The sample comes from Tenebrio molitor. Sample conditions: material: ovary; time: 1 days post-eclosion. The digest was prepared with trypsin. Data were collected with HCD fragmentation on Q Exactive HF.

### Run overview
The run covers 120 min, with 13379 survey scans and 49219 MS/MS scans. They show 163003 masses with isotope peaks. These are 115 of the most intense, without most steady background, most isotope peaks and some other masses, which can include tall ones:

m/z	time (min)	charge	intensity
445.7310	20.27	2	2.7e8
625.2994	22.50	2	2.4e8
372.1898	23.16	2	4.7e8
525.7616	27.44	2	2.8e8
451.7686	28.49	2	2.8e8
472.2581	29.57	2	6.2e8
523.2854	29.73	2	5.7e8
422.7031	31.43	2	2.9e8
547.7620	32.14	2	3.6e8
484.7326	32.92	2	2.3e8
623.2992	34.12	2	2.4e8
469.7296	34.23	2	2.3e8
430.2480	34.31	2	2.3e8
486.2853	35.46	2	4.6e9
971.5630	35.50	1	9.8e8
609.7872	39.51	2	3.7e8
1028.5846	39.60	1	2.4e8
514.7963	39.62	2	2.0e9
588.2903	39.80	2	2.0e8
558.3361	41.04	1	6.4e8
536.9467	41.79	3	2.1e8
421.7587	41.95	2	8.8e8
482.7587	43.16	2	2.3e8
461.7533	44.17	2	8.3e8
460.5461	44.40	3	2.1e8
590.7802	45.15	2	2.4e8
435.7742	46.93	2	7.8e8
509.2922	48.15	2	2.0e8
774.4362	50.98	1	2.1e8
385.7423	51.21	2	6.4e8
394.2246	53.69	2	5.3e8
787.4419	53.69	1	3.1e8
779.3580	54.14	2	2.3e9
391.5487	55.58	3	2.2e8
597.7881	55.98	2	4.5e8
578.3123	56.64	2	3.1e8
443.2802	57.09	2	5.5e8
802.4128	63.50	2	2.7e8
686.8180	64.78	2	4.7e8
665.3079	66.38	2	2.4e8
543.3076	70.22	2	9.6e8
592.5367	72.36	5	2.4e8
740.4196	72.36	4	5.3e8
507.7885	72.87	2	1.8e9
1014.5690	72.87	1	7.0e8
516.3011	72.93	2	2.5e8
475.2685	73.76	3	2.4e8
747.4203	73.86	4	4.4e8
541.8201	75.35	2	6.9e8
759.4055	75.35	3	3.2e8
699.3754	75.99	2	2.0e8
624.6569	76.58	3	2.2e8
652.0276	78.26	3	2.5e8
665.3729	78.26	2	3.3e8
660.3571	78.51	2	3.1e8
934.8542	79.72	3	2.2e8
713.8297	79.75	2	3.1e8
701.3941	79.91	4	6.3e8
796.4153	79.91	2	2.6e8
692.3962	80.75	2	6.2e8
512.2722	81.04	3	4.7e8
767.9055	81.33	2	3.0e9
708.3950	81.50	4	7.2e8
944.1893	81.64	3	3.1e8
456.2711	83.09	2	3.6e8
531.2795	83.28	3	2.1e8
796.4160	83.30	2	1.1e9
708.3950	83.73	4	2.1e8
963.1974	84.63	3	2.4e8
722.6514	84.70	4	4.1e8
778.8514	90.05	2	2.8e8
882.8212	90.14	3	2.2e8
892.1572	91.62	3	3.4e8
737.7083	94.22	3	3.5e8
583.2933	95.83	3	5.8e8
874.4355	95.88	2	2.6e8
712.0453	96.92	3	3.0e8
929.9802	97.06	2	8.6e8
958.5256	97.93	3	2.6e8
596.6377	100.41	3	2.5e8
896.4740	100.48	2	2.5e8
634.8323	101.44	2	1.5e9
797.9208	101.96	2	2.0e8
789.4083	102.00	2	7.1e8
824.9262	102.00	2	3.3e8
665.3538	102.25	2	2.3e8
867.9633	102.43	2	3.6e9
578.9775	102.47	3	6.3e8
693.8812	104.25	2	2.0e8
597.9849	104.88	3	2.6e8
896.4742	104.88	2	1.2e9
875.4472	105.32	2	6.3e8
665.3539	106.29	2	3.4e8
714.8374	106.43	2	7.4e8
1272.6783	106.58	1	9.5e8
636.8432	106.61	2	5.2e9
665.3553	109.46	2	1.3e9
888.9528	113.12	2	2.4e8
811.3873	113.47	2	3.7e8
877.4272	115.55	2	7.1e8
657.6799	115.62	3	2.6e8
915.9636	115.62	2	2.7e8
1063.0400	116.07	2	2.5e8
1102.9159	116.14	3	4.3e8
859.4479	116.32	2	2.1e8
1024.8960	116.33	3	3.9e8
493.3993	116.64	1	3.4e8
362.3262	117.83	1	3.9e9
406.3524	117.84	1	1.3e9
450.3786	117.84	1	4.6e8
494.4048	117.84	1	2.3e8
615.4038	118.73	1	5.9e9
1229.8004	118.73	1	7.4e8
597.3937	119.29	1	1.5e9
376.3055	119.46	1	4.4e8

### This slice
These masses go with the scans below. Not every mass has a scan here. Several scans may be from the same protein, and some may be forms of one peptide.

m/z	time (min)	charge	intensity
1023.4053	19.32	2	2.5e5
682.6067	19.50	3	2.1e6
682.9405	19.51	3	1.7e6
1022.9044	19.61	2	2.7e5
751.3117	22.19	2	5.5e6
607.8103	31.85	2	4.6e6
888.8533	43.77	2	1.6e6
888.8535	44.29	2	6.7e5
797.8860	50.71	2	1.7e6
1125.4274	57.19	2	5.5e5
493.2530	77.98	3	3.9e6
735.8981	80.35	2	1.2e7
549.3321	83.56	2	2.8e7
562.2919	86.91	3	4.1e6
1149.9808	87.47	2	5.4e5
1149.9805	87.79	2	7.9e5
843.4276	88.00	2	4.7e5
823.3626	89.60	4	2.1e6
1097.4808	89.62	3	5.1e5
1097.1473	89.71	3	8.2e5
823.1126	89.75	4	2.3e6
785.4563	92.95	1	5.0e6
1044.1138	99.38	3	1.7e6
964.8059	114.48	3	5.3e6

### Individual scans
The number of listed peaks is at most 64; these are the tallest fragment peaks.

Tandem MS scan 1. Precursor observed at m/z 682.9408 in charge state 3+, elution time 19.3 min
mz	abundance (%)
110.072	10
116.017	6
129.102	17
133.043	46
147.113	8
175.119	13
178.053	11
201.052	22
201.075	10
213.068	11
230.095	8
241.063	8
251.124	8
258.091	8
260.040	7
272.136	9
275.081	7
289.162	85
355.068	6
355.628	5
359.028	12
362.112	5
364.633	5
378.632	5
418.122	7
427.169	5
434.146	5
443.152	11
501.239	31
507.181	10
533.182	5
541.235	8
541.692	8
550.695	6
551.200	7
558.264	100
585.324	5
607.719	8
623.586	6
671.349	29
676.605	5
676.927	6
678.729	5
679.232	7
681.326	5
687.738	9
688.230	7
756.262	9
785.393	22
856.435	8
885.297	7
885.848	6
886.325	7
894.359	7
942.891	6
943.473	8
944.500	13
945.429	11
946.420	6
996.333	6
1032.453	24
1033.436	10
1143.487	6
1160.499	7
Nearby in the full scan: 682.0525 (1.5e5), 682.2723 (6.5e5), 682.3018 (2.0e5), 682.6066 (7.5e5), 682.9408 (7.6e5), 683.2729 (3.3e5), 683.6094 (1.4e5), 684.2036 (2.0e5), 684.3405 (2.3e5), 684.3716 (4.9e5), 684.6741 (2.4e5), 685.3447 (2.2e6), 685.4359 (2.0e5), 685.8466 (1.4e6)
Candidates, best first:
1. C[+57.0215]PC[+57.0215]NSHEQSC[+57.0215]NLGPDNR picked at isotope +2, 99%
Protein: Basement membrane-specific heparan sulfate proteoglycan core protein (GEV33_012193, A0A8J6HA11)
Assigned peaks:
Imm-H	110.072
a1	133.043
y1	175.119
a2	230.095
y4^2	251.124
b2	258.091
y2-NH3	272.136
int C[+57.0215]N	275.081
y2	289.162
int C[+57.0215]NS	362.112
b6^2	378.632
b3	418.122
b7-H2O^2	434.146
b7^2	443.152
y4	501.239
b8^2	507.181
y5-NH3	541.235
b9-H2O^2	541.692
b9^2	550.695
b9^2+i	551.200
y5	558.264
y6	671.349
b11-H2O^2	678.729
b11-H2O^2+i	679.232
b11^2	687.738
b6	756.262
y7	785.393
b7	885.297
y15-NH3^2	885.848
y15^2	894.359
y16^2	942.891
y8	945.429
b8-NH3	996.333
y9	1032.453
y10-NH3	1143.487

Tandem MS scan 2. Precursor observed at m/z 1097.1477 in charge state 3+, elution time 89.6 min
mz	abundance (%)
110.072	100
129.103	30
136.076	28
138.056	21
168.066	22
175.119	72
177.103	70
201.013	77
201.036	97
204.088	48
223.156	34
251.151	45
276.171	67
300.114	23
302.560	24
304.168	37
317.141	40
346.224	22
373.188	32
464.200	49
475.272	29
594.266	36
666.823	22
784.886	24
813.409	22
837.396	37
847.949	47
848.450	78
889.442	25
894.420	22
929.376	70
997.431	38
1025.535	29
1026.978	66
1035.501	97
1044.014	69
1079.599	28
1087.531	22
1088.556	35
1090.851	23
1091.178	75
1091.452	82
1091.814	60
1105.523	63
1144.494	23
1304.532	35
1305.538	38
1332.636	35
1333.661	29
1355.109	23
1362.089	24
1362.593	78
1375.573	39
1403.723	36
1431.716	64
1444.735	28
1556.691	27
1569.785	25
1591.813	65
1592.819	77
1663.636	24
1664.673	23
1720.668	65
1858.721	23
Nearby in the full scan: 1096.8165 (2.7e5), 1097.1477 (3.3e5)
Candidates, best first:
1. C[+57.0215]RPGTFGLTDINVHGC[+57.0215]QAC[+57.0215]FC[+57.0215]SGVATSC[+57.0215]R picked at isotope +1, 99%
Protein: Basement membrane-specific heparan sulfate proteoglycan core protein (GEV33_012193, A0A8J6HA11)
Assigned peaks:
Imm-H	110.072
y1	175.119
b2-NH3	300.114
b2	317.141
y5	594.266
b12^2	666.823
b14^2	784.886
b15^2	813.409
y8	837.396
b8	889.442
y16^2	929.376
y9	997.431
b10	1105.523
y10	1144.494
y11	1304.532
y11+i	1305.538
b12	1332.636
y12	1375.573
a13	1403.723
b13	1431.716
y14	1663.636
y15	1720.668

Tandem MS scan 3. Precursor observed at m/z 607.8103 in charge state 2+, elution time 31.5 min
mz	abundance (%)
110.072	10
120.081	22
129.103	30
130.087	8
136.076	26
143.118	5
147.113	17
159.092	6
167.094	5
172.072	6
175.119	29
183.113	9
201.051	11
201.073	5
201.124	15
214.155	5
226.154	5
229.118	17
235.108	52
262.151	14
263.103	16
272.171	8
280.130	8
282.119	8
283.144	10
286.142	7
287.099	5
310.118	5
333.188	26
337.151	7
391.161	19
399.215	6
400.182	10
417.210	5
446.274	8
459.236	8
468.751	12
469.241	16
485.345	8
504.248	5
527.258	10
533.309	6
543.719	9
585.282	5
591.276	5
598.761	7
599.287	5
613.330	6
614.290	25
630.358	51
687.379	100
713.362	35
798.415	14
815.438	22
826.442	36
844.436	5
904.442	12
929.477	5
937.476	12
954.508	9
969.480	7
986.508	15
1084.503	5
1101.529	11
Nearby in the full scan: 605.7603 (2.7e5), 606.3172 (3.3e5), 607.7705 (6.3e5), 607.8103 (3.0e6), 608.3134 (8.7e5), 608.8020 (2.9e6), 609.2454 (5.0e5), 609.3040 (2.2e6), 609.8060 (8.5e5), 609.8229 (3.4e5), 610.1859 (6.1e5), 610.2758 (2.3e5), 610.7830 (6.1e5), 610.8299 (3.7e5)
Candidates, best first:
1. LDGNQGPSLASR, 99%
Protein: Basement membrane-specific heparan sulfate proteoglycan core protein (GEV33_012193, A0A8J6HA11)
Assigned peaks:
int GN	172.072
y1	175.119
a2	201.124
b2	229.118
y2	262.151
b3	286.142
int DGN	287.099
y3	333.188
y8-H2O^2	399.215
b4	400.182
y4	446.274
y5	533.309
y6-NH3	613.330
y6	630.358
y7	687.379
y8-NH3	798.415
y8	815.438
y9	929.477
y10-NH3	969.480
y10	986.508
y11-NH3	1084.503
y11	1101.529

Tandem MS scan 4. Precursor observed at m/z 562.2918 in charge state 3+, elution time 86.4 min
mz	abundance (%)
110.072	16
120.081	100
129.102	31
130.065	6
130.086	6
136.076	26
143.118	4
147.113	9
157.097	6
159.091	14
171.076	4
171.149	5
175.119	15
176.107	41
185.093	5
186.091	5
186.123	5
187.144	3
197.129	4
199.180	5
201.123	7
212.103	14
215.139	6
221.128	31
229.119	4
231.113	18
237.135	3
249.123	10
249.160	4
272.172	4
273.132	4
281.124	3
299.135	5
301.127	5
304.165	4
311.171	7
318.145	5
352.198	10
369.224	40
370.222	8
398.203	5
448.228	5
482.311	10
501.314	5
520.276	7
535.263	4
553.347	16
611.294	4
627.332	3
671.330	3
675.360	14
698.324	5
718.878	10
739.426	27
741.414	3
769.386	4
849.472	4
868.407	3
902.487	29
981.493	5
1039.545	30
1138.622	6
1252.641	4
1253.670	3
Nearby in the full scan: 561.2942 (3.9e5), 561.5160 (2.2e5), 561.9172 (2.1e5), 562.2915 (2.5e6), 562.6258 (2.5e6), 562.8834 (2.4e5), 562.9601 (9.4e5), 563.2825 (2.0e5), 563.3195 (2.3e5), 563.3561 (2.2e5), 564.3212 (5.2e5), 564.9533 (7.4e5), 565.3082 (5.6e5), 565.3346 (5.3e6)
Candidates, best first:
1. FTSPNVHYWALPPR, 99%
Protein: Basement membrane-specific heparan sulfate proteoglycan core protein (GEV33_012193, A0A8J6HA11)
Assigned peaks:
Imm-H	110.072
Imm-F	120.081
Imm-Y	136.076
int SP-CO	157.097
Imm-W	159.091
y1	175.119
int SP	185.093
int PN	212.103
a2	221.128
b2-H2O	231.113
int VH	237.135
b2	249.123
y2	272.172
int SPN-H2O	281.124
int SPN	299.135
int PNV	311.171
b3-H2O	318.145
y3-NH3	352.198
y3	369.224
y6^2	370.222
int SPNV	398.203
int PNVH	448.228
y4	482.311
y8^2	520.276
y5	553.347
int PNVHY	611.294
y11^2	675.360
y12^2	718.878
y6	739.426
y13^2	769.386
y7	902.487
y8	1039.545
y9	1138.622
y10	1252.641

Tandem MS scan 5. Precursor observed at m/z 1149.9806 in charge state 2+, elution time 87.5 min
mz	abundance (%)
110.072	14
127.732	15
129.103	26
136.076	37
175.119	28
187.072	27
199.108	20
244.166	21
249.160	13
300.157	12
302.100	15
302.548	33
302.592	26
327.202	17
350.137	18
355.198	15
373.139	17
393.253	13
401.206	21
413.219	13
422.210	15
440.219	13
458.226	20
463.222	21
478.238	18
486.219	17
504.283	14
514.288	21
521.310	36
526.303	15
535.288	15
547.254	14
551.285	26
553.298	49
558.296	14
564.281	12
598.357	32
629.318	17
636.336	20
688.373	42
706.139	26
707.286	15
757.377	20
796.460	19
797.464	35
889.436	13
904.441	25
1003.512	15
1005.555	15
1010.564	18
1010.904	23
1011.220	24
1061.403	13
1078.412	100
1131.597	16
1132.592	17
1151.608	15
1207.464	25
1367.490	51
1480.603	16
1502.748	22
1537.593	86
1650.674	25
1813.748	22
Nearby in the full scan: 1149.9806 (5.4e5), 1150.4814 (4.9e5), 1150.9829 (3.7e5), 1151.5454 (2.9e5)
Candidates, best first:
1. ADEGIYLGLC[+57.0215]EPC[+57.0215]NC[+57.0215]NGNSR, 99%
Protein: Basement membrane-specific heparan sulfate proteoglycan core protein (GEV33_012193, A0A8J6HA11)
Assigned peaks:
Imm-Y	136.076
y1	175.119
b2	187.072
int EGI	300.157
int DEG	302.100
b4	373.139
a5	458.226
int EGIY	463.222
b5	486.219
y5	547.254
y6	707.286
y9-NH3	1061.403
y9	1078.412
y10	1207.464
y11	1367.490
y13	1537.593
y14	1650.674
y15	1813.748

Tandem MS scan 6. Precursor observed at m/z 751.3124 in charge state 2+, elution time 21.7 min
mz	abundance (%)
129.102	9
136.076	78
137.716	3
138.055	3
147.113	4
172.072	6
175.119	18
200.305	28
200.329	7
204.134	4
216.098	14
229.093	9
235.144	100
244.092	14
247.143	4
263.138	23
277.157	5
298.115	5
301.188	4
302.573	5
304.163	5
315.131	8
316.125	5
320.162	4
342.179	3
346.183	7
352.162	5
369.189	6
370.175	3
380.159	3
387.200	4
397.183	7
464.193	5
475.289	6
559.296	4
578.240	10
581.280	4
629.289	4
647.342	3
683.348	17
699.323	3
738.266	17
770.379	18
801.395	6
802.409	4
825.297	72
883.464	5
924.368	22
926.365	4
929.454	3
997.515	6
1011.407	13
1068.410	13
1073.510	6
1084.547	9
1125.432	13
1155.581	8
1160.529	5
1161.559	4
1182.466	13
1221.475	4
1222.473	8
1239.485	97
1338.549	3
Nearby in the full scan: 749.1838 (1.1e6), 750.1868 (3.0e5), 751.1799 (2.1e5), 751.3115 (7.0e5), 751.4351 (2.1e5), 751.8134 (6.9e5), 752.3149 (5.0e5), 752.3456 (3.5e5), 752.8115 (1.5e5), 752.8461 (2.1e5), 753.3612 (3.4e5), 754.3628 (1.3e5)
Candidates, best first:
1. YVGGGGSVSC[+57.0215]NC[+57.0215]ER, 99%
Protein: Basement membrane-specific heparan sulfate proteoglycan core protein (GEV33_012193, A0A8J6HA11)
Assigned peaks:
Imm-Y	136.076
int GGG	172.072
y1	175.119
int GGGG	229.093
a2	235.144
b2	263.138
y2	304.163
b3	320.162
y3	464.193
y4	578.240
y5	738.266
y6	825.297
y7	924.368
y8	1011.407
y9	1068.410
y10	1125.432
y11	1182.466
y12-H2O	1221.475
y12-NH3	1222.473
y12	1239.485
y13	1338.549

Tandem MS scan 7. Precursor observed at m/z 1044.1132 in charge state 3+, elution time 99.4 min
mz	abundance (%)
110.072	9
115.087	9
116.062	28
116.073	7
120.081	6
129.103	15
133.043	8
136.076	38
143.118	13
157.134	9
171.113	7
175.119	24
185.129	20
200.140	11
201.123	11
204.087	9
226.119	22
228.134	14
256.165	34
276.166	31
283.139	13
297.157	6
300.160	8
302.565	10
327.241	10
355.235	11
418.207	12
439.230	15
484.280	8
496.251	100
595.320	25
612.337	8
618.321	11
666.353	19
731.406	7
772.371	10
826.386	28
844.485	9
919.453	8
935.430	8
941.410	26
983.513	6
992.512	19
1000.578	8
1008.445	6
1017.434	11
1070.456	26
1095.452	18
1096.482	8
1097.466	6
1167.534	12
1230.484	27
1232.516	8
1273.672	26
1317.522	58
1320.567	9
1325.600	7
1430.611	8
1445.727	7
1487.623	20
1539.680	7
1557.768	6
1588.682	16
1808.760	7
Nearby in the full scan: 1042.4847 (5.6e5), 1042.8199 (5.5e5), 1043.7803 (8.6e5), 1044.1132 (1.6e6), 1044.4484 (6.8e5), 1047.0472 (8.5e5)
Candidates, best first:
1. ALAVEQC[+57.0215]YC[+57.0215]PQGYTGLSC[+57.0215]EDC[+57.0215]AVGYTR picked at isotope +2, 99%
Protein: Basement membrane-specific heparan sulfate proteoglycan core protein (GEV33_012193, A0A8J6HA11)
Assigned peaks:
Imm-C(cam)	133.043
Imm-Y	136.076
int AV-CO	143.118
a2	157.134
int AV	171.113
y1	175.119
b2	185.129
int LS	201.123
int PQ	226.119
int AVG	228.134
b3	256.165
y2	276.166
int PQG	283.139
a4	327.241
b4	355.235
y3	439.230
b5	484.280
y4	496.251
y5	595.320
b6	612.337
y6	666.353
b7	772.371
y7	826.386
b8	935.430
y8	941.410
y18-H2O^2	1008.445
y18^2	1017.434
y9	1070.456
b9	1095.452
y19^2	1097.466
y10	1230.484
y11	1317.522
b11	1320.567
y12	1430.611
y13	1487.623
y14	1588.682
y16	1808.760

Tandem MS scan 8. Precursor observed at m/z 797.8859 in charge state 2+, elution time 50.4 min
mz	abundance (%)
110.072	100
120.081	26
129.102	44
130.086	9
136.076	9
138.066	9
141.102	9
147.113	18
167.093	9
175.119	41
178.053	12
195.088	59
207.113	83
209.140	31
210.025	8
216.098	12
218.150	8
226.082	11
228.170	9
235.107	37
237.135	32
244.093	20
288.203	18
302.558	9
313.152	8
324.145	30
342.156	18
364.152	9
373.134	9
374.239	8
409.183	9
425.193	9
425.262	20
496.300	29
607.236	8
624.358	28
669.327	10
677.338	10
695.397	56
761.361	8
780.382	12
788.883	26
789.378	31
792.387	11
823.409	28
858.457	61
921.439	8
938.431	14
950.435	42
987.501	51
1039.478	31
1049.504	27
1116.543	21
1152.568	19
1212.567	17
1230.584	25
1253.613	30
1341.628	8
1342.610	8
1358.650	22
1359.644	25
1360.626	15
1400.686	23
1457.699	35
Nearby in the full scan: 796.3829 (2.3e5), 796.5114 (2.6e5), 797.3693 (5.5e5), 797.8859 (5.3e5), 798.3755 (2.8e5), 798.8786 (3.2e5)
Candidates, best first:
1. HGFTLTDQYQTQR, 99%
Protein: Basement membrane-specific heparan sulfate proteoglycan core protein (GEV33_012193, A0A8J6HA11)
Assigned peaks:
Imm-H	110.072
Imm-F	120.081
Imm-Y	136.076
a2	167.093
y1	175.119
b2	195.088
b3-H2O	324.145
b3	342.156
b4-H2O	425.193
y5-H2O	677.338
precursor-H2O^2	788.883
precursor-NH3^2	789.378
y6	823.409
y7	938.431
y8	1039.478
y9	1152.568
y10	1253.613
y11	1400.686
y12	1457.699
Another precursor seems to contribute: SFENEEYAQAHLR, charge 2, m/z 797.37; its peaks: b2 235.107, y2 288.203, b3 364.152, y3 425.262, y4 496.300, b5 607.236, y5 624.358, y6 695.397, y7 858.457, y8 987.501, y9 1116.543, y10 1230.584

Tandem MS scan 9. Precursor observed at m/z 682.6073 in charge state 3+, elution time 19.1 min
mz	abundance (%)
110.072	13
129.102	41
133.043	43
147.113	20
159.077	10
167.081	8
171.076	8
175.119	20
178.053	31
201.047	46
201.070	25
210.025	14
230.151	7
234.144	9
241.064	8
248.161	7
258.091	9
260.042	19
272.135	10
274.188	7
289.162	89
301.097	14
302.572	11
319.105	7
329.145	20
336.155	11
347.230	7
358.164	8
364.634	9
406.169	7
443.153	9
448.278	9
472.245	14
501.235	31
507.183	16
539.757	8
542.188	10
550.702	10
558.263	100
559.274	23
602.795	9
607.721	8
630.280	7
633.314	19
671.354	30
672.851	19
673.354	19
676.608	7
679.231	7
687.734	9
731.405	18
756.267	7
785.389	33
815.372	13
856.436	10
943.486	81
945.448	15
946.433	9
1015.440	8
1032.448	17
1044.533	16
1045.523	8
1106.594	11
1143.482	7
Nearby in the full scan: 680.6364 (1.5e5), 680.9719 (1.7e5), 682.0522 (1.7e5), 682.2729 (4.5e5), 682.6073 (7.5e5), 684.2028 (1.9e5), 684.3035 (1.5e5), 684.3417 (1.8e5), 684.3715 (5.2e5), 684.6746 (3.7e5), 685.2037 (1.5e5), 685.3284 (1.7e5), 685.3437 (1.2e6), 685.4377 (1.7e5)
Candidates, best first:
1. C[+57.0215]PC[+57.0215]NSHEQSC[+57.0215]NLGPDNR picked at isotope +1, 99%
Protein: Basement membrane-specific heparan sulfate proteoglycan core protein (GEV33_012193, A0A8J6HA11)
Assigned peaks:
Imm-H	110.072
a1	133.043
y1	175.119
b2	258.091
y2-NH3	272.135
y2	289.162
b7^2	443.153
b8^2	507.183
b9-NH3^2	542.188
b9^2	550.702
y5	558.263
y6	671.354
b11-NH3^2	679.231
b11^2	687.734
y7	785.389
y9	1032.448
y10-NH3	1143.482

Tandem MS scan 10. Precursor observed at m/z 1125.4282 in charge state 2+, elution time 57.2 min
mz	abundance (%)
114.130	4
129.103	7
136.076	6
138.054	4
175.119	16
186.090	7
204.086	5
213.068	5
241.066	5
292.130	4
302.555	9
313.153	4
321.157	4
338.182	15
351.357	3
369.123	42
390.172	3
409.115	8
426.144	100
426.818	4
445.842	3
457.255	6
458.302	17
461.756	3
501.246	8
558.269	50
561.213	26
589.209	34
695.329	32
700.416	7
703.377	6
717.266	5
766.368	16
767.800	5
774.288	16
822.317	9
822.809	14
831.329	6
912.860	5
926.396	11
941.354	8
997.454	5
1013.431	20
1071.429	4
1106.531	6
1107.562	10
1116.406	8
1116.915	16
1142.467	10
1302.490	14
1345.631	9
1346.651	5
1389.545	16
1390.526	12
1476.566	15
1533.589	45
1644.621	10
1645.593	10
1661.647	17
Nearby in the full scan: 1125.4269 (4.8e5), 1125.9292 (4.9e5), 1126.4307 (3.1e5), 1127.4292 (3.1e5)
Candidates, best first:
1. C[+39.9949]PQGYQGSSC[+57.0215]ESC[+57.0215]AHGYYR, 75%
Protein: Basement membrane-specific heparan sulfate proteoglycan core protein (GEV33_012193, A0A8J6HA11), if the peptide is right
Assigned peaks:
Imm-Y	136.076
y1	175.119
int QG	186.090
a2	213.068
b2	241.066
int YQ	292.130
y2-NH3	321.157
y2	338.182
b3	369.123
b4-NH3	409.115
b4	426.144
y3	501.246
y4	558.269
a5	561.213
b5	589.209
y5	695.329
b6	717.266
y6	766.368
b7	774.288
y14-H2O^2	822.317
y14-NH3^2	822.809
y14^2	831.329
y15^2	912.860
y7	926.396
y8	1013.431
precursor-NH3^2	1116.915
y9	1142.467
y10	1302.490
y11	1389.545
y12	1476.566
y13	1533.589
y14-NH3	1644.621
y14	1661.647

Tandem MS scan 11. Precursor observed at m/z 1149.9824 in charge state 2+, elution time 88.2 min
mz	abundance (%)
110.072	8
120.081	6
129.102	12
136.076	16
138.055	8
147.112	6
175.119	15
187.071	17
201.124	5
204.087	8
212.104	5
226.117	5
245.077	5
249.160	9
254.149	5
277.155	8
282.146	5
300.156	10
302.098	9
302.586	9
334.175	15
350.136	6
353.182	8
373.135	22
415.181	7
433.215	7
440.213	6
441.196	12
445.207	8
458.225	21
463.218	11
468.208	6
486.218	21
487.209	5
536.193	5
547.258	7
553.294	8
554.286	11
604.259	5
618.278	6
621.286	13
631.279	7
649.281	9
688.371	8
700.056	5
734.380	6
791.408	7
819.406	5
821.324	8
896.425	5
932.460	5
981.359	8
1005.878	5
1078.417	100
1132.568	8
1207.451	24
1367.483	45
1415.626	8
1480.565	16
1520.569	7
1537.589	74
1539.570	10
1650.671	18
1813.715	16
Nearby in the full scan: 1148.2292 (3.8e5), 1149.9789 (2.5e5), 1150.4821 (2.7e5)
Same precursor as scan 5. Recurring here: scan 5's y1, y5, y9, y10, y11, y13, y14 and y15.
Candidates, best first:
1. ADEGIYLGLC[+57.0215]EPC[+57.0215]NC[+57.0215]NGNSR, 99%
Protein: Basement membrane-specific heparan sulfate proteoglycan core protein (GEV33_012193, A0A8J6HA11)
Assigned peaks:
Imm-Y	136.076
y1	175.119
b2	187.071
int DE	245.077
int IY-CO	249.160
int IY	277.155
int EGI-H2O	282.146
int EGI	300.156
int DEG	302.098
int GIY	334.175
b4	373.135
int DEGI	415.181
y4	433.215
a5	458.225
int EGIY	463.218
b5-H2O	468.208
b5	486.218
y5	547.258
a6	621.286
b6-H2O	631.279
b6	649.281
y7	821.324
b9	932.460
y8	981.359
y9	1078.417
y10	1207.451
y11	1367.483
y12	1480.565
y13-NH3	1520.569
y13	1537.589
y14	1650.671
y15	1813.715

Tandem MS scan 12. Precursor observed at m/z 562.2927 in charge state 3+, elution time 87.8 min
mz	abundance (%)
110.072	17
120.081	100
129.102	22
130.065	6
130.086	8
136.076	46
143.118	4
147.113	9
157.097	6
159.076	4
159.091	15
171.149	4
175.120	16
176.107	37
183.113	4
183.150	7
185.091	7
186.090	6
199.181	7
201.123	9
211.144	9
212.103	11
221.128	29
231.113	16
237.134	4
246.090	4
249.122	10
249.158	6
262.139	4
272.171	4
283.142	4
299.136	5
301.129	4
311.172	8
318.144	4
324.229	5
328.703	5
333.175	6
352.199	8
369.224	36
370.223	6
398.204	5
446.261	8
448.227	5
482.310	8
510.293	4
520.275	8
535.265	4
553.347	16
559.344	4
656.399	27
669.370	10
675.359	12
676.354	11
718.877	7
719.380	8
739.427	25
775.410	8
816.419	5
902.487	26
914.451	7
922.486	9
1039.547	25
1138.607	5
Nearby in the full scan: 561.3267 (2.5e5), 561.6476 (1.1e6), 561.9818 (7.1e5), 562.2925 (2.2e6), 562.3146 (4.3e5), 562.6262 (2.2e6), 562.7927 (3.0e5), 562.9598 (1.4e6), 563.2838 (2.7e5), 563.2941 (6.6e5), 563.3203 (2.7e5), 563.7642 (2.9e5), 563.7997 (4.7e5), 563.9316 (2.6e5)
Same precursor as scan 4. Recurring here: that scan's y5, y6, y7, y8, y8^2, y9, y11^2 and y12^2.
Candidates, best first:
1. FTSPNVHYWALPPR, 99%
Protein: Basement membrane-specific heparan sulfate proteoglycan core protein (GEV33_012193, A0A8J6HA11)
Assigned peaks:
Imm-H	110.072
Imm-F	120.081
Imm-Y	136.076
int SP-CO	157.097
Imm-W	159.091
y1	175.120
int LP-CO	183.150
int SP	185.091
int LP	211.144
int PN	212.103
a2	221.128
b2-H2O	231.113
int VH	237.134
b2	249.122
y2	272.171
int SPN	299.136
int HY	301.129
int PNV	311.172
b3-H2O	318.144
y3-NH3	352.199
y3	369.224
int SPNV	398.204
int PNVH	448.227
y4	482.310
y8^2	520.275
y5	553.347
y11^2	675.359
y12^2	718.877
y12^2+i	719.380
y6	739.427
y7	902.487
y8	1039.547
y9	1138.607
Another precursor seems to contribute: KQGGLGQMNIPLLADK, charge 3, m/z 561.65; its peaks: y1 147.113, y2 262.139, y3 333.175, y4 446.261, y5 559.344, y6 656.399, b7 669.370, b9 914.451

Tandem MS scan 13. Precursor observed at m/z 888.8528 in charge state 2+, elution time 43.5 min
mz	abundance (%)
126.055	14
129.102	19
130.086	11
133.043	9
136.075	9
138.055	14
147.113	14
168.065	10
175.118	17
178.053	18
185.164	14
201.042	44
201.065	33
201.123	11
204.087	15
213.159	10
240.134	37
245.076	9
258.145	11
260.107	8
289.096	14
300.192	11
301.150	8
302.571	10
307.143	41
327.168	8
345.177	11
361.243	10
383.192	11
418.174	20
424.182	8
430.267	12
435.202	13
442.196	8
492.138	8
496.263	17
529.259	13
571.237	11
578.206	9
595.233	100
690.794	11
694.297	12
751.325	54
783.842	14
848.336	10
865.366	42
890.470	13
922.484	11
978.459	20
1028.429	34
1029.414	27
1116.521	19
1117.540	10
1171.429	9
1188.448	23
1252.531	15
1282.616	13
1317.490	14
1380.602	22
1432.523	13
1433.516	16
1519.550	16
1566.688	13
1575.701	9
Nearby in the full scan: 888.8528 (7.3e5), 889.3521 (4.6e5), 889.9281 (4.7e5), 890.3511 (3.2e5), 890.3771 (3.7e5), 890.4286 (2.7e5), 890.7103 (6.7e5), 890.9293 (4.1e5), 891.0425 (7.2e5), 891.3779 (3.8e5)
Candidates, best first:
1. GSISDEC[+57.0215]YNGVC[+57.0215]QC[+57.0215]K, 99%
Protein: Basement membrane-specific heparan sulfate proteoglycan core protein (GEV33_012193, A0A8J6HA11)
Assigned peaks:
y1-H2O	129.102
y1-NH3	130.086
Imm-C(cam)	133.043
Imm-Y	136.075
y1	147.113
int SI	201.123
b3-H2O	240.134
int DE	245.076
b3	258.145
int VC[+57.0215]	260.107
int C[+57.0215]Q	289.096
y2	307.143
b4-H2O	327.168
b4	345.177
y3-NH3	418.174
y3	435.202
b5-H2O	442.196
int SDEC[+57.0215]	492.138
b6-H2O	571.237
y4-NH3	578.206
y4	595.233
y5	694.297
y6	751.325
y7-NH3	848.336
y7	865.366
y8	1028.429
y9-NH3	1171.429
y9	1188.448
y10	1317.490
y11	1432.523
y11+i	1433.516
y12	1519.550

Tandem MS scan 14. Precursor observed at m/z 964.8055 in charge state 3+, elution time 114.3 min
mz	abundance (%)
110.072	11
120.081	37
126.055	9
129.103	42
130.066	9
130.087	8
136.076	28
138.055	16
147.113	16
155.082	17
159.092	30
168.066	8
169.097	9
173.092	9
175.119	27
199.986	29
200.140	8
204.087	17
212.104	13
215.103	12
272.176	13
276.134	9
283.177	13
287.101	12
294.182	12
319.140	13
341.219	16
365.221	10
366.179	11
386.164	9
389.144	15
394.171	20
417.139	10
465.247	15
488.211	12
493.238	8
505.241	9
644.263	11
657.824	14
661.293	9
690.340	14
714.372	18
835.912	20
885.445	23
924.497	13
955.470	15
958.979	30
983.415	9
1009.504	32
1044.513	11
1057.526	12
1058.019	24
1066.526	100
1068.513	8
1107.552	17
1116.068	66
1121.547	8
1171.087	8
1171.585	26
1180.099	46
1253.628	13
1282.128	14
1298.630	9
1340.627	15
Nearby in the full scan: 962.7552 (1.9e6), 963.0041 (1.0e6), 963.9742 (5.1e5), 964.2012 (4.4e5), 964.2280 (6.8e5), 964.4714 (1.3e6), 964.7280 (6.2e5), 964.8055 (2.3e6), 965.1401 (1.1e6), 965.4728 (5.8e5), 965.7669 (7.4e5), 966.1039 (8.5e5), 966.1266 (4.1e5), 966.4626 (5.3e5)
Candidates, best first:
1. VDNGFQVNTFVNEIGYTFRPSTTER picked at isotope +1, 99%
Protein: Basement membrane-specific heparan sulfate proteoglycan core protein (GEV33_012193, A0A8J6HA11)
Assigned peaks:
Imm-F	120.081
Imm-Y	136.076
y1	175.119
b2	215.103
int FQ	276.134
int DNG	287.101
int NGF	319.140
b4	386.164
b6-NH3	644.263
y11^2	657.824
b6	661.293
y6	690.340
y12^2	714.372
y14^2	835.912
y15^2	885.445
y16^2	958.979
y17^2	1009.504
y18-H2O^2	1057.526
y18-NH3^2	1058.019
y18^2	1066.526
y19-NH3^2	1107.552
y19^2	1116.068
y20-H2O^2	1171.087
y20-NH3^2	1171.585
y20^2	1180.099
y21^2	1253.628
y22^2	1282.128

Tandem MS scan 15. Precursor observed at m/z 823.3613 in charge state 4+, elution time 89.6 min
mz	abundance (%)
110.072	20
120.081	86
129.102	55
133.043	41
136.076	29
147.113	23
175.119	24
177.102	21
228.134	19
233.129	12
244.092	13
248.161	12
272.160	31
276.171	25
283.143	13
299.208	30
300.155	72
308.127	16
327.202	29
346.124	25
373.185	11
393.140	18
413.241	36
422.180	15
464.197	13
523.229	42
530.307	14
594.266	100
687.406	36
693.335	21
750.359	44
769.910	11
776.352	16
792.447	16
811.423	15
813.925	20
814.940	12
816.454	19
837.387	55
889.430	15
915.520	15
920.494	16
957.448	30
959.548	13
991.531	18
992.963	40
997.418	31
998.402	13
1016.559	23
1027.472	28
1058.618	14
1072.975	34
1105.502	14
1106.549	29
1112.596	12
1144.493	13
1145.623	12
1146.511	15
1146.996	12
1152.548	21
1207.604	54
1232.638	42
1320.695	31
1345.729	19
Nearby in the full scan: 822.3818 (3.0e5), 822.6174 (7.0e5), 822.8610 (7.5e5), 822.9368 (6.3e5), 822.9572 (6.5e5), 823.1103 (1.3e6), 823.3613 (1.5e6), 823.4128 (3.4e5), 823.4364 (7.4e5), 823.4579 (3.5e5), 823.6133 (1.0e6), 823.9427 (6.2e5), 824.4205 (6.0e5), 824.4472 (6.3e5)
Candidates, best first:
1. C[+57.0215]RPGTFGLTDINVHGC[+57.0215]QAC[+57.0215]FC[+57.0215]SGVATSC[+57.0215]R picked at isotope +2, 99%
Protein: Basement membrane-specific heparan sulfate proteoglycan core protein (GEV33_012193, A0A8J6HA11)
Assigned peaks:
Imm-H	110.072
Imm-F	120.081
a1	133.043
y1	175.119
int GVA	228.134
int GLT	272.160
int INV	327.202
y3	422.180
y4	523.229
y5	594.266
y6	693.335
y7	750.359
b7	776.352
y8	837.387
b8	889.430
b17^2	957.448
b18^2	992.963
y9	997.418
b19^2	1072.975
b10	1105.502
y10	1144.493
b20^2	1146.511

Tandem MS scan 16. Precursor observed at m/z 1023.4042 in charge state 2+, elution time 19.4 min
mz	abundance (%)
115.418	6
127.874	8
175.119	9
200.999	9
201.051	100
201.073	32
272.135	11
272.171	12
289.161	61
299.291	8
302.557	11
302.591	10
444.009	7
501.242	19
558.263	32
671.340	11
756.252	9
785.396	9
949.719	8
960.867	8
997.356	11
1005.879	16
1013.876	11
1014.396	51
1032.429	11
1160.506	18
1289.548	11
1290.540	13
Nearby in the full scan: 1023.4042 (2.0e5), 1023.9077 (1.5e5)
Candidates, best first:
1. C[+57.0215]PC[+57.0215]NSHEQSC[+57.0215]NLGPDNR picked at isotope +1, 99%
Protein: Basement membrane-specific heparan sulfate proteoglycan core protein (GEV33_012193, A0A8J6HA11)
Assigned peaks:
y1	175.119
y2-NH3	272.135
y2	289.161
y4	501.242
y5	558.263
y6	671.340
b6	756.252
y7	785.396
precursor-NH3^2	1014.396
y10	1160.506
y11	1289.548

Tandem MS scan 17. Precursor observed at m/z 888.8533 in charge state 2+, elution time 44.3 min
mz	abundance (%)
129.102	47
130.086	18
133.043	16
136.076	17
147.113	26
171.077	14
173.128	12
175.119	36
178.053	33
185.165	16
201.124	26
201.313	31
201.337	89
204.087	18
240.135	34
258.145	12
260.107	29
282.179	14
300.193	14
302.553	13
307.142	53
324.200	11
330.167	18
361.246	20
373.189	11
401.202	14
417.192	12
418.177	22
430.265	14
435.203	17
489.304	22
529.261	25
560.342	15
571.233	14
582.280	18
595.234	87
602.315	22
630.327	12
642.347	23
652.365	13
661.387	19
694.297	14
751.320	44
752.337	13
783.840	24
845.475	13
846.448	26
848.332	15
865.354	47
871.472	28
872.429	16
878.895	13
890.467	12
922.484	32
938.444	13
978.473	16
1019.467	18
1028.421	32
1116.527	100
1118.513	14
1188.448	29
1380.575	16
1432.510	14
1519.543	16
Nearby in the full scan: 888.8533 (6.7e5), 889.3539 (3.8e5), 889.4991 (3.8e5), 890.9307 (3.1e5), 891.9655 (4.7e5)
The same precursor as scan 13. Recurring here: scan 13's y4, y5, y6, y7, y8, y9, y11 and y12.
Candidates, best first:
1. GSISDEC[+57.0215]YNGVC[+57.0215]QC[+57.0215]K, 99%
Protein: Basement membrane-specific heparan sulfate proteoglycan core protein (GEV33_012193, A0A8J6HA11)
Assigned peaks:
y1-H2O	129.102
y1-NH3	130.086
Imm-C(cam)	133.043
Imm-Y	136.076
y1	147.113
b3-H2O	240.135
b3	258.145
y2	307.142
y3-H2O	417.192
y3-NH3	418.177
y3	435.203
b6-H2O	571.233
y4	595.234
y5	694.297
y6	751.320
y7-NH3	848.332
y7	865.354
y8	1028.421
y9	1188.448
y11	1432.510
y12	1519.543

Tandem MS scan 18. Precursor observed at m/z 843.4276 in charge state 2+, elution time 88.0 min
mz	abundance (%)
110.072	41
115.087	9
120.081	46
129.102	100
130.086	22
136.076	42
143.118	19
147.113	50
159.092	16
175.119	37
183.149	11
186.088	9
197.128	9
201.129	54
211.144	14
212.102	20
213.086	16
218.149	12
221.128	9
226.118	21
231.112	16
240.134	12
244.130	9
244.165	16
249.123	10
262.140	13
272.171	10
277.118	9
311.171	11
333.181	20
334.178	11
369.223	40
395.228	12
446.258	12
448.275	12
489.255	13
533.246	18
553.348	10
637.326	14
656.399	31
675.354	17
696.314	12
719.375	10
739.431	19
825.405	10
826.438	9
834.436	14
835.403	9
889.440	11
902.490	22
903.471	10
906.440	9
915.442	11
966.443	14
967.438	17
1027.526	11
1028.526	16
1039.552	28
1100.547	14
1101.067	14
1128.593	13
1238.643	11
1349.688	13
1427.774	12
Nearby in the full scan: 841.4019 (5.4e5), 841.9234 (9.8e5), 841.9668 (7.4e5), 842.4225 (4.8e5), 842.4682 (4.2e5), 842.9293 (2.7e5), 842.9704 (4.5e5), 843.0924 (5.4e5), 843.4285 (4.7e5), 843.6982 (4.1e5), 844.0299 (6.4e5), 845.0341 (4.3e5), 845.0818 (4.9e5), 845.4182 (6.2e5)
Against scan 12, the neutral mass is about 0.98 Da heavier. Recurring here: that scan's b2, y1, y2, y3, y5, y6, y7 and y8. Shifted by that mass, divided by the ion's charge: scan 12's y12^2 to 719.375.
Candidates, best first:
1. FTSPN[+0.9840]VHYWALPPR, 75%
Protein: Basement membrane-specific heparan sulfate proteoglycan core protein (GEV33_012193, A0A8J6HA11), if the peptide is right
Assigned peaks:
Imm-H	110.072
Imm-F	120.081
Imm-Y	136.076
Imm-W	159.092
y1	175.119
a2	221.128
b2-H2O	231.112
b2	249.123
y2	272.171
y3	369.223
y5	553.348
y12^2	719.375
y6	739.431
precursor-H2O^2	834.436
y7	902.490
y8	1039.552

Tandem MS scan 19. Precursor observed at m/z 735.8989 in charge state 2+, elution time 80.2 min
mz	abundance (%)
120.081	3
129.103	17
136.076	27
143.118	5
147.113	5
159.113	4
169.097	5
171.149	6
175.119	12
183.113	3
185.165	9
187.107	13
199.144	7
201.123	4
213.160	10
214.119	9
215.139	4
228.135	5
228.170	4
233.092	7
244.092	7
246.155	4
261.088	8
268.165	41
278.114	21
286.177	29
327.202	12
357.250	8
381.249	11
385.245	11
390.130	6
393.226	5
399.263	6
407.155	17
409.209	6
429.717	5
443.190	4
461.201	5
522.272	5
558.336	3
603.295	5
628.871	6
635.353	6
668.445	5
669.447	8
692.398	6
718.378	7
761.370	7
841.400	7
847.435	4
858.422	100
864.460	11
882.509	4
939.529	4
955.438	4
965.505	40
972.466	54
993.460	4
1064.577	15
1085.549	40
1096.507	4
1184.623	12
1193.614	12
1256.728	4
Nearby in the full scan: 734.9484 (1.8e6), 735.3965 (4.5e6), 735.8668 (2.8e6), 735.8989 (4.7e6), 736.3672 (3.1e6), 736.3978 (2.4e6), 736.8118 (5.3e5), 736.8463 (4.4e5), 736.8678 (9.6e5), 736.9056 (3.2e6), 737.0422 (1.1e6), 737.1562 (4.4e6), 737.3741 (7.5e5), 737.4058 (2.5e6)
Candidates, best first:
1. VSVVLNPSANWQR picked at isotope +1, 99%
Protein: Basement membrane-specific heparan sulfate proteoglycan core protein (GEV33_012193, A0A8J6HA11)
Assigned peaks:
a2	159.113
b2-H2O	169.097
int VV-CO	171.149
y1	175.119
int VL-CO	185.165
b2	187.107
int VV	199.144
int VL	213.160
int LN	228.135
b3-H2O	268.165
b3	286.177
int VLN	327.202
a4	357.250
b4	385.245
int SVVL	399.263
y7^2	429.717
y4	603.295
b7-NH3	692.398
y6	761.370
y7-NH3	841.400
y7	858.422
y8-NH3	955.438
y8	972.466
y9	1085.549
y10	1184.623

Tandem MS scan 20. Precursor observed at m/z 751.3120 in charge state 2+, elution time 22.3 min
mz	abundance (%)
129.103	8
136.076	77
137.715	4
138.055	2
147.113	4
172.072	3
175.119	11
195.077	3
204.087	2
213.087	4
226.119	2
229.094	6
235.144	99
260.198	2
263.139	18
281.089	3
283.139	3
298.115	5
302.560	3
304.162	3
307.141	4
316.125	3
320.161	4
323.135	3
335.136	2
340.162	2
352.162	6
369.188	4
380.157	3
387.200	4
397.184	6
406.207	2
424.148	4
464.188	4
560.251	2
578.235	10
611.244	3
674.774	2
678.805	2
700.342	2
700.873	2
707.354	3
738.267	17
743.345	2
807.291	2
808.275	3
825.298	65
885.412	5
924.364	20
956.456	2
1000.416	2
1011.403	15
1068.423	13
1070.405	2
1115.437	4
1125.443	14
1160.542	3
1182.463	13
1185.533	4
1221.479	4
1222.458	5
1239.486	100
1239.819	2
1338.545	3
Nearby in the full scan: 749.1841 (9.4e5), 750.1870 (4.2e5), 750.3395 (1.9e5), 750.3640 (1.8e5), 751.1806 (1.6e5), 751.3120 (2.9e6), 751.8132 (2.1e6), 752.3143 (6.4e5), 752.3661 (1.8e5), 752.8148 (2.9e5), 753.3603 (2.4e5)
Same precursor as scan 6. Recurring here: scan 6's y6, y7, y8, y9, y10, y11, y12 and y13.
Candidates, best first:
1. YVGGGGSVSC[+57.0215]NC[+57.0215]ER, 99%
Protein: Basement membrane-specific heparan sulfate proteoglycan core protein (GEV33_012193, A0A8J6HA11)
Assigned peaks:
Imm-Y	136.076
int GGG	172.072
y1	175.119
int GGGG	229.094
a2	235.144
b2	263.139
y2	304.162
b3	320.161
y3	464.188
b7-H2O	560.251
y4	578.235
y12-H2O^2	611.244
y5	738.267
y6-H2O	807.291
y6-NH3	808.275
y6	825.298
y7	924.364
y8	1011.403
y9	1068.423
y10	1125.443
y11	1182.463
y12-H2O	1221.479
y12-NH3	1222.458
y12	1239.486
y13	1338.545

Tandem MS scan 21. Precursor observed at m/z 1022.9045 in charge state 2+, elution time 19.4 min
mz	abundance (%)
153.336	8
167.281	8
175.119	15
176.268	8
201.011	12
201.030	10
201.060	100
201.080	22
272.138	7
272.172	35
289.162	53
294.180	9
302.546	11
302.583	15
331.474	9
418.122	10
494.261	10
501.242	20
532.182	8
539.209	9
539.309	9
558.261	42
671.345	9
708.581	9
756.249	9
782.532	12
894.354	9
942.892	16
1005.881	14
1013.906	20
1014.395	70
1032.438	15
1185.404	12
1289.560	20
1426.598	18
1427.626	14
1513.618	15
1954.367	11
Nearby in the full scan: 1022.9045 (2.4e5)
Candidates, best first:
1. C[+57.0215]PC[+57.0215]NSHEQSC[+57.0215]NLGPDNR, 99%
Protein: Basement membrane-specific heparan sulfate proteoglycan core protein (GEV33_012193, A0A8J6HA11)
Assigned peaks:
y1	175.119
y2-NH3	272.138
y2	289.162
b3	418.122
y4	501.242
y5	558.261
y6	671.345
b6	756.249
y15^2	894.354
y16^2	942.892
precursor-H2O^2	1013.906
precursor-NH3^2	1014.395
y9	1032.438
y11	1289.560
y12	1426.598
y13	1513.618

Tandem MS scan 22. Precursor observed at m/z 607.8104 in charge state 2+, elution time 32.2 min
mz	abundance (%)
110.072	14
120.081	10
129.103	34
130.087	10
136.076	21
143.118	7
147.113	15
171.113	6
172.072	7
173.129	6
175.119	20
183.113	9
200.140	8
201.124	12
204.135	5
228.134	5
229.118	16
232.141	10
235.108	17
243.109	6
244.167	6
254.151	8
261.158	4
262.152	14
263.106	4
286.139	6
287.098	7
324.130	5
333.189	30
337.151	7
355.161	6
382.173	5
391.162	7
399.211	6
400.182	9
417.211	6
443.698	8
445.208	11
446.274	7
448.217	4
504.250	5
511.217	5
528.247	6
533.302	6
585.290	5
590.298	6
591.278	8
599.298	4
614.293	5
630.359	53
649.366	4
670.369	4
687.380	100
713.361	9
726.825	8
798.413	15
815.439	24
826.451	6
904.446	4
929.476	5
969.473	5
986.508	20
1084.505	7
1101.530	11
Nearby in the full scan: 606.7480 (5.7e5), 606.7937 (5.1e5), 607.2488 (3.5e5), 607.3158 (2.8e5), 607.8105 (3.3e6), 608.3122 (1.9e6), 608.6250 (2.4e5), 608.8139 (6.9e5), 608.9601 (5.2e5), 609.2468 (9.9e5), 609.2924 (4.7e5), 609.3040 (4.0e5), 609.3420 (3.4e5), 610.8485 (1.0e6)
Same precursor as scan 3. Shared peaks include that scan's y4, y5, y6, y7, y8, y9, y10 and y11.
Candidates, best first:
1. LDGNQGPSLASR, 99%
Protein: Basement membrane-specific heparan sulfate proteoglycan core protein (GEV33_012193, A0A8J6HA11)
Assigned peaks:
int GN	172.072
y1	175.119
a2	201.124
b2	229.118
int NQ	243.109
y2	262.152
b3	286.139
int DGN	287.098
y3	333.189
b4-H2O	382.173
b4	400.182
y4	446.274
b5-NH3	511.217
b5	528.247
y5	533.302
precursor-NH3^2	599.298
y6	630.359
y7	687.380
y8-NH3	798.413
y8	815.439
y9	929.476
y10-NH3	969.473
y10	986.508
y11-NH3	1084.505
y11	1101.530

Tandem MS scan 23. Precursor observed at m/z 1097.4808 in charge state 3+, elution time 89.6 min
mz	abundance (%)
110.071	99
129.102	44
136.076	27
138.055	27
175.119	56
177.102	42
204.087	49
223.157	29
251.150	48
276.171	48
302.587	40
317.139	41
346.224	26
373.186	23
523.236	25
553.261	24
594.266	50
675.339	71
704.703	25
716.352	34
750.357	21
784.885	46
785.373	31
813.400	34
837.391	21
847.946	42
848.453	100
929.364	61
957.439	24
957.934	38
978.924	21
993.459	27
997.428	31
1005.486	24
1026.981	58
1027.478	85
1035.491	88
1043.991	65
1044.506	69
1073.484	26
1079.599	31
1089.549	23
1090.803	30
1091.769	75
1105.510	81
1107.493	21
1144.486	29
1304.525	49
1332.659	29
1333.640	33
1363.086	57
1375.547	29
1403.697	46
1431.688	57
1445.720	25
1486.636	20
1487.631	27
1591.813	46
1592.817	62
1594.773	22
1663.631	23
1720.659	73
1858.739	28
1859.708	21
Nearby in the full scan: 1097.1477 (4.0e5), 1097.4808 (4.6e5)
Candidates, best first:
1. C[+57.0215]RPGTFGLTDINVHGC[+57.0215]QAC[+57.0215]FC[+57.0215]SGVATSC[+57.0215]R picked at isotope +2, 99%
Protein: Basement membrane-specific heparan sulfate proteoglycan core protein (GEV33_012193, A0A8J6HA11)
Assigned peaks:
Imm-H	110.071
y1	175.119
b2	317.139
y4	523.236
b10^2	553.261
y5	594.266
b13^2	716.352
y7	750.357
b14^2	784.885
b15^2	813.400
y8	837.391
y16^2	929.364
b17^2	957.439
b17^2+i	957.934
y9	997.428
precursor-H2O^3	1090.803
b10	1105.510
y10	1144.486
y11	1304.525
b12	1332.659
y12	1375.547
b13	1431.688
y27^2	1486.636
y14	1663.631
y15	1720.659

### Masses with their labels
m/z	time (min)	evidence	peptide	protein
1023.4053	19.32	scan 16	C[+57.0215]PC[+57.0215]NSHEQSC[+57.0215]NLGPDNR picked at isotope +1	Basement membrane-specific heparan sulfate proteoglycan core protein (A0A8J6HA11)
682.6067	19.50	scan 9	C[+57.0215]PC[+57.0215]NSHEQSC[+57.0215]NLGPDNR picked at isotope +1	Basement membrane-specific heparan sulfate proteoglycan core protein (A0A8J6HA11)
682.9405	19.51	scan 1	C[+57.0215]PC[+57.0215]NSHEQSC[+57.0215]NLGPDNR picked at isotope +2	Basement membrane-specific heparan sulfate proteoglycan core protein (A0A8J6HA11)
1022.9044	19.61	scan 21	C[+57.0215]PC[+57.0215]NSHEQSC[+57.0215]NLGPDNR	Basement membrane-specific heparan sulfate proteoglycan core protein (A0A8J6HA11)
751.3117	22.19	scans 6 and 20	YVGGGGSVSC[+57.0215]NC[+57.0215]ER	Basement membrane-specific heparan sulfate proteoglycan core protein (A0A8J6HA11)
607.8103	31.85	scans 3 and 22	LDGNQGPSLASR	Basement membrane-specific heparan sulfate proteoglycan core protein (A0A8J6HA11)
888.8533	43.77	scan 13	GSISDEC[+57.0215]YNGVC[+57.0215]QC[+57.0215]K	Basement membrane-specific heparan sulfate proteoglycan core protein (A0A8J6HA11)
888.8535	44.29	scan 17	GSISDEC[+57.0215]YNGVC[+57.0215]QC[+57.0215]K	Basement membrane-specific heparan sulfate proteoglycan core protein (A0A8J6HA11)
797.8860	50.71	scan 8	HGFTLTDQYQTQR	Basement membrane-specific heparan sulfate proteoglycan core protein (A0A8J6HA11)
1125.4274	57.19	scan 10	C[+39.9949]PQGYQGSSC[+57.0215]ESC[+57.0215]AHGYYR (uncertain)	Basement membrane-specific heparan sulfate proteoglycan core protein (A0A8J6HA11), if the peptide is right
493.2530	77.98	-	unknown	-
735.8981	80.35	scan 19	VSVVLNPSANWQR picked at isotope +1	Basement membrane-specific heparan sulfate proteoglycan core protein (A0A8J6HA11)
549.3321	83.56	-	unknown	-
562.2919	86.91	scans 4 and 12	FTSPNVHYWALPPR	Basement membrane-specific heparan sulfate proteoglycan core protein (A0A8J6HA11)
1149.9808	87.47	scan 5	ADEGIYLGLC[+57.0215]EPC[+57.0215]NC[+57.0215]NGNSR	Basement membrane-specific heparan sulfate proteoglycan core protein (A0A8J6HA11)
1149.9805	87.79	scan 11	ADEGIYLGLC[+57.0215]EPC[+57.0215]NC[+57.0215]NGNSR	Basement membrane-specific heparan sulfate proteoglycan core protein (A0A8J6HA11)
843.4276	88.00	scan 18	FTSPN[+0.9840]VHYWALPPR (uncertain)	Basement membrane-specific heparan sulfate proteoglycan core protein (A0A8J6HA11), if the peptide is right
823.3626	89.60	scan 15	C[+57.0215]RPGTFGLTDINVHGC[+57.0215]QAC[+57.0215]FC[+57.0215]SGVATSC[+57.0215]R picked at isotope +2	Basement membrane-specific heparan sulfate proteoglycan core protein (A0A8J6HA11)
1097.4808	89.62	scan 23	C[+57.0215]RPGTFGLTDINVHGC[+57.0215]QAC[+57.0215]FC[+57.0215]SGVATSC[+57.0215]R picked at isotope +2	Basement membrane-specific heparan sulfate proteoglycan core protein (A0A8J6HA11)
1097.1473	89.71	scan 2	C[+57.0215]RPGTFGLTDINVHGC[+57.0215]QAC[+57.0215]FC[+57.0215]SGVATSC[+57.0215]R picked at isotope +1	Basement membrane-specific heparan sulfate proteoglycan core protein (A0A8J6HA11)
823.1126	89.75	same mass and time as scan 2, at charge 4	C[+57.0215]RPGTFGLTDINVHGC[+57.0215]QAC[+57.0215]FC[+57.0215]SGVATSC[+57.0215]R picked at isotope +1	Basement membrane-specific heparan sulfate proteoglycan core protein (A0A8J6HA11)
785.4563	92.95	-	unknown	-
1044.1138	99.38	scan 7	ALAVEQC[+57.0215]YC[+57.0215]PQGYTGLSC[+57.0215]EDC[+57.0215]AVGYTR picked at isotope +2	Basement membrane-specific heparan sulfate proteoglycan core protein (A0A8J6HA11)
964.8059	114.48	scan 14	VDNGFQVNTFVNEIGYTFRPSTTER picked at isotope +1	Basement membrane-specific heparan sulfate proteoglycan core protein (A0A8J6HA11)

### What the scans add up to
- Scans 1, 2, 3, 4, 5, 6, 7, 8, 9, 11, 12, 13, 14, 15, 16, 17, 19, 20, 21, 22 and 23: 11 peptides of Basement membrane-specific heparan sulfate proteoglycan core protein (GEV33_012193, A0A8J6HA11). These scans cover residues 1383-1396, 1524-1570, 1610-1623, 1625-1639, 1650-1678, 1696-1733, 1799-1823 and 1913-1929 of its 4231 residues. Scans 10 and 18 may belong here too.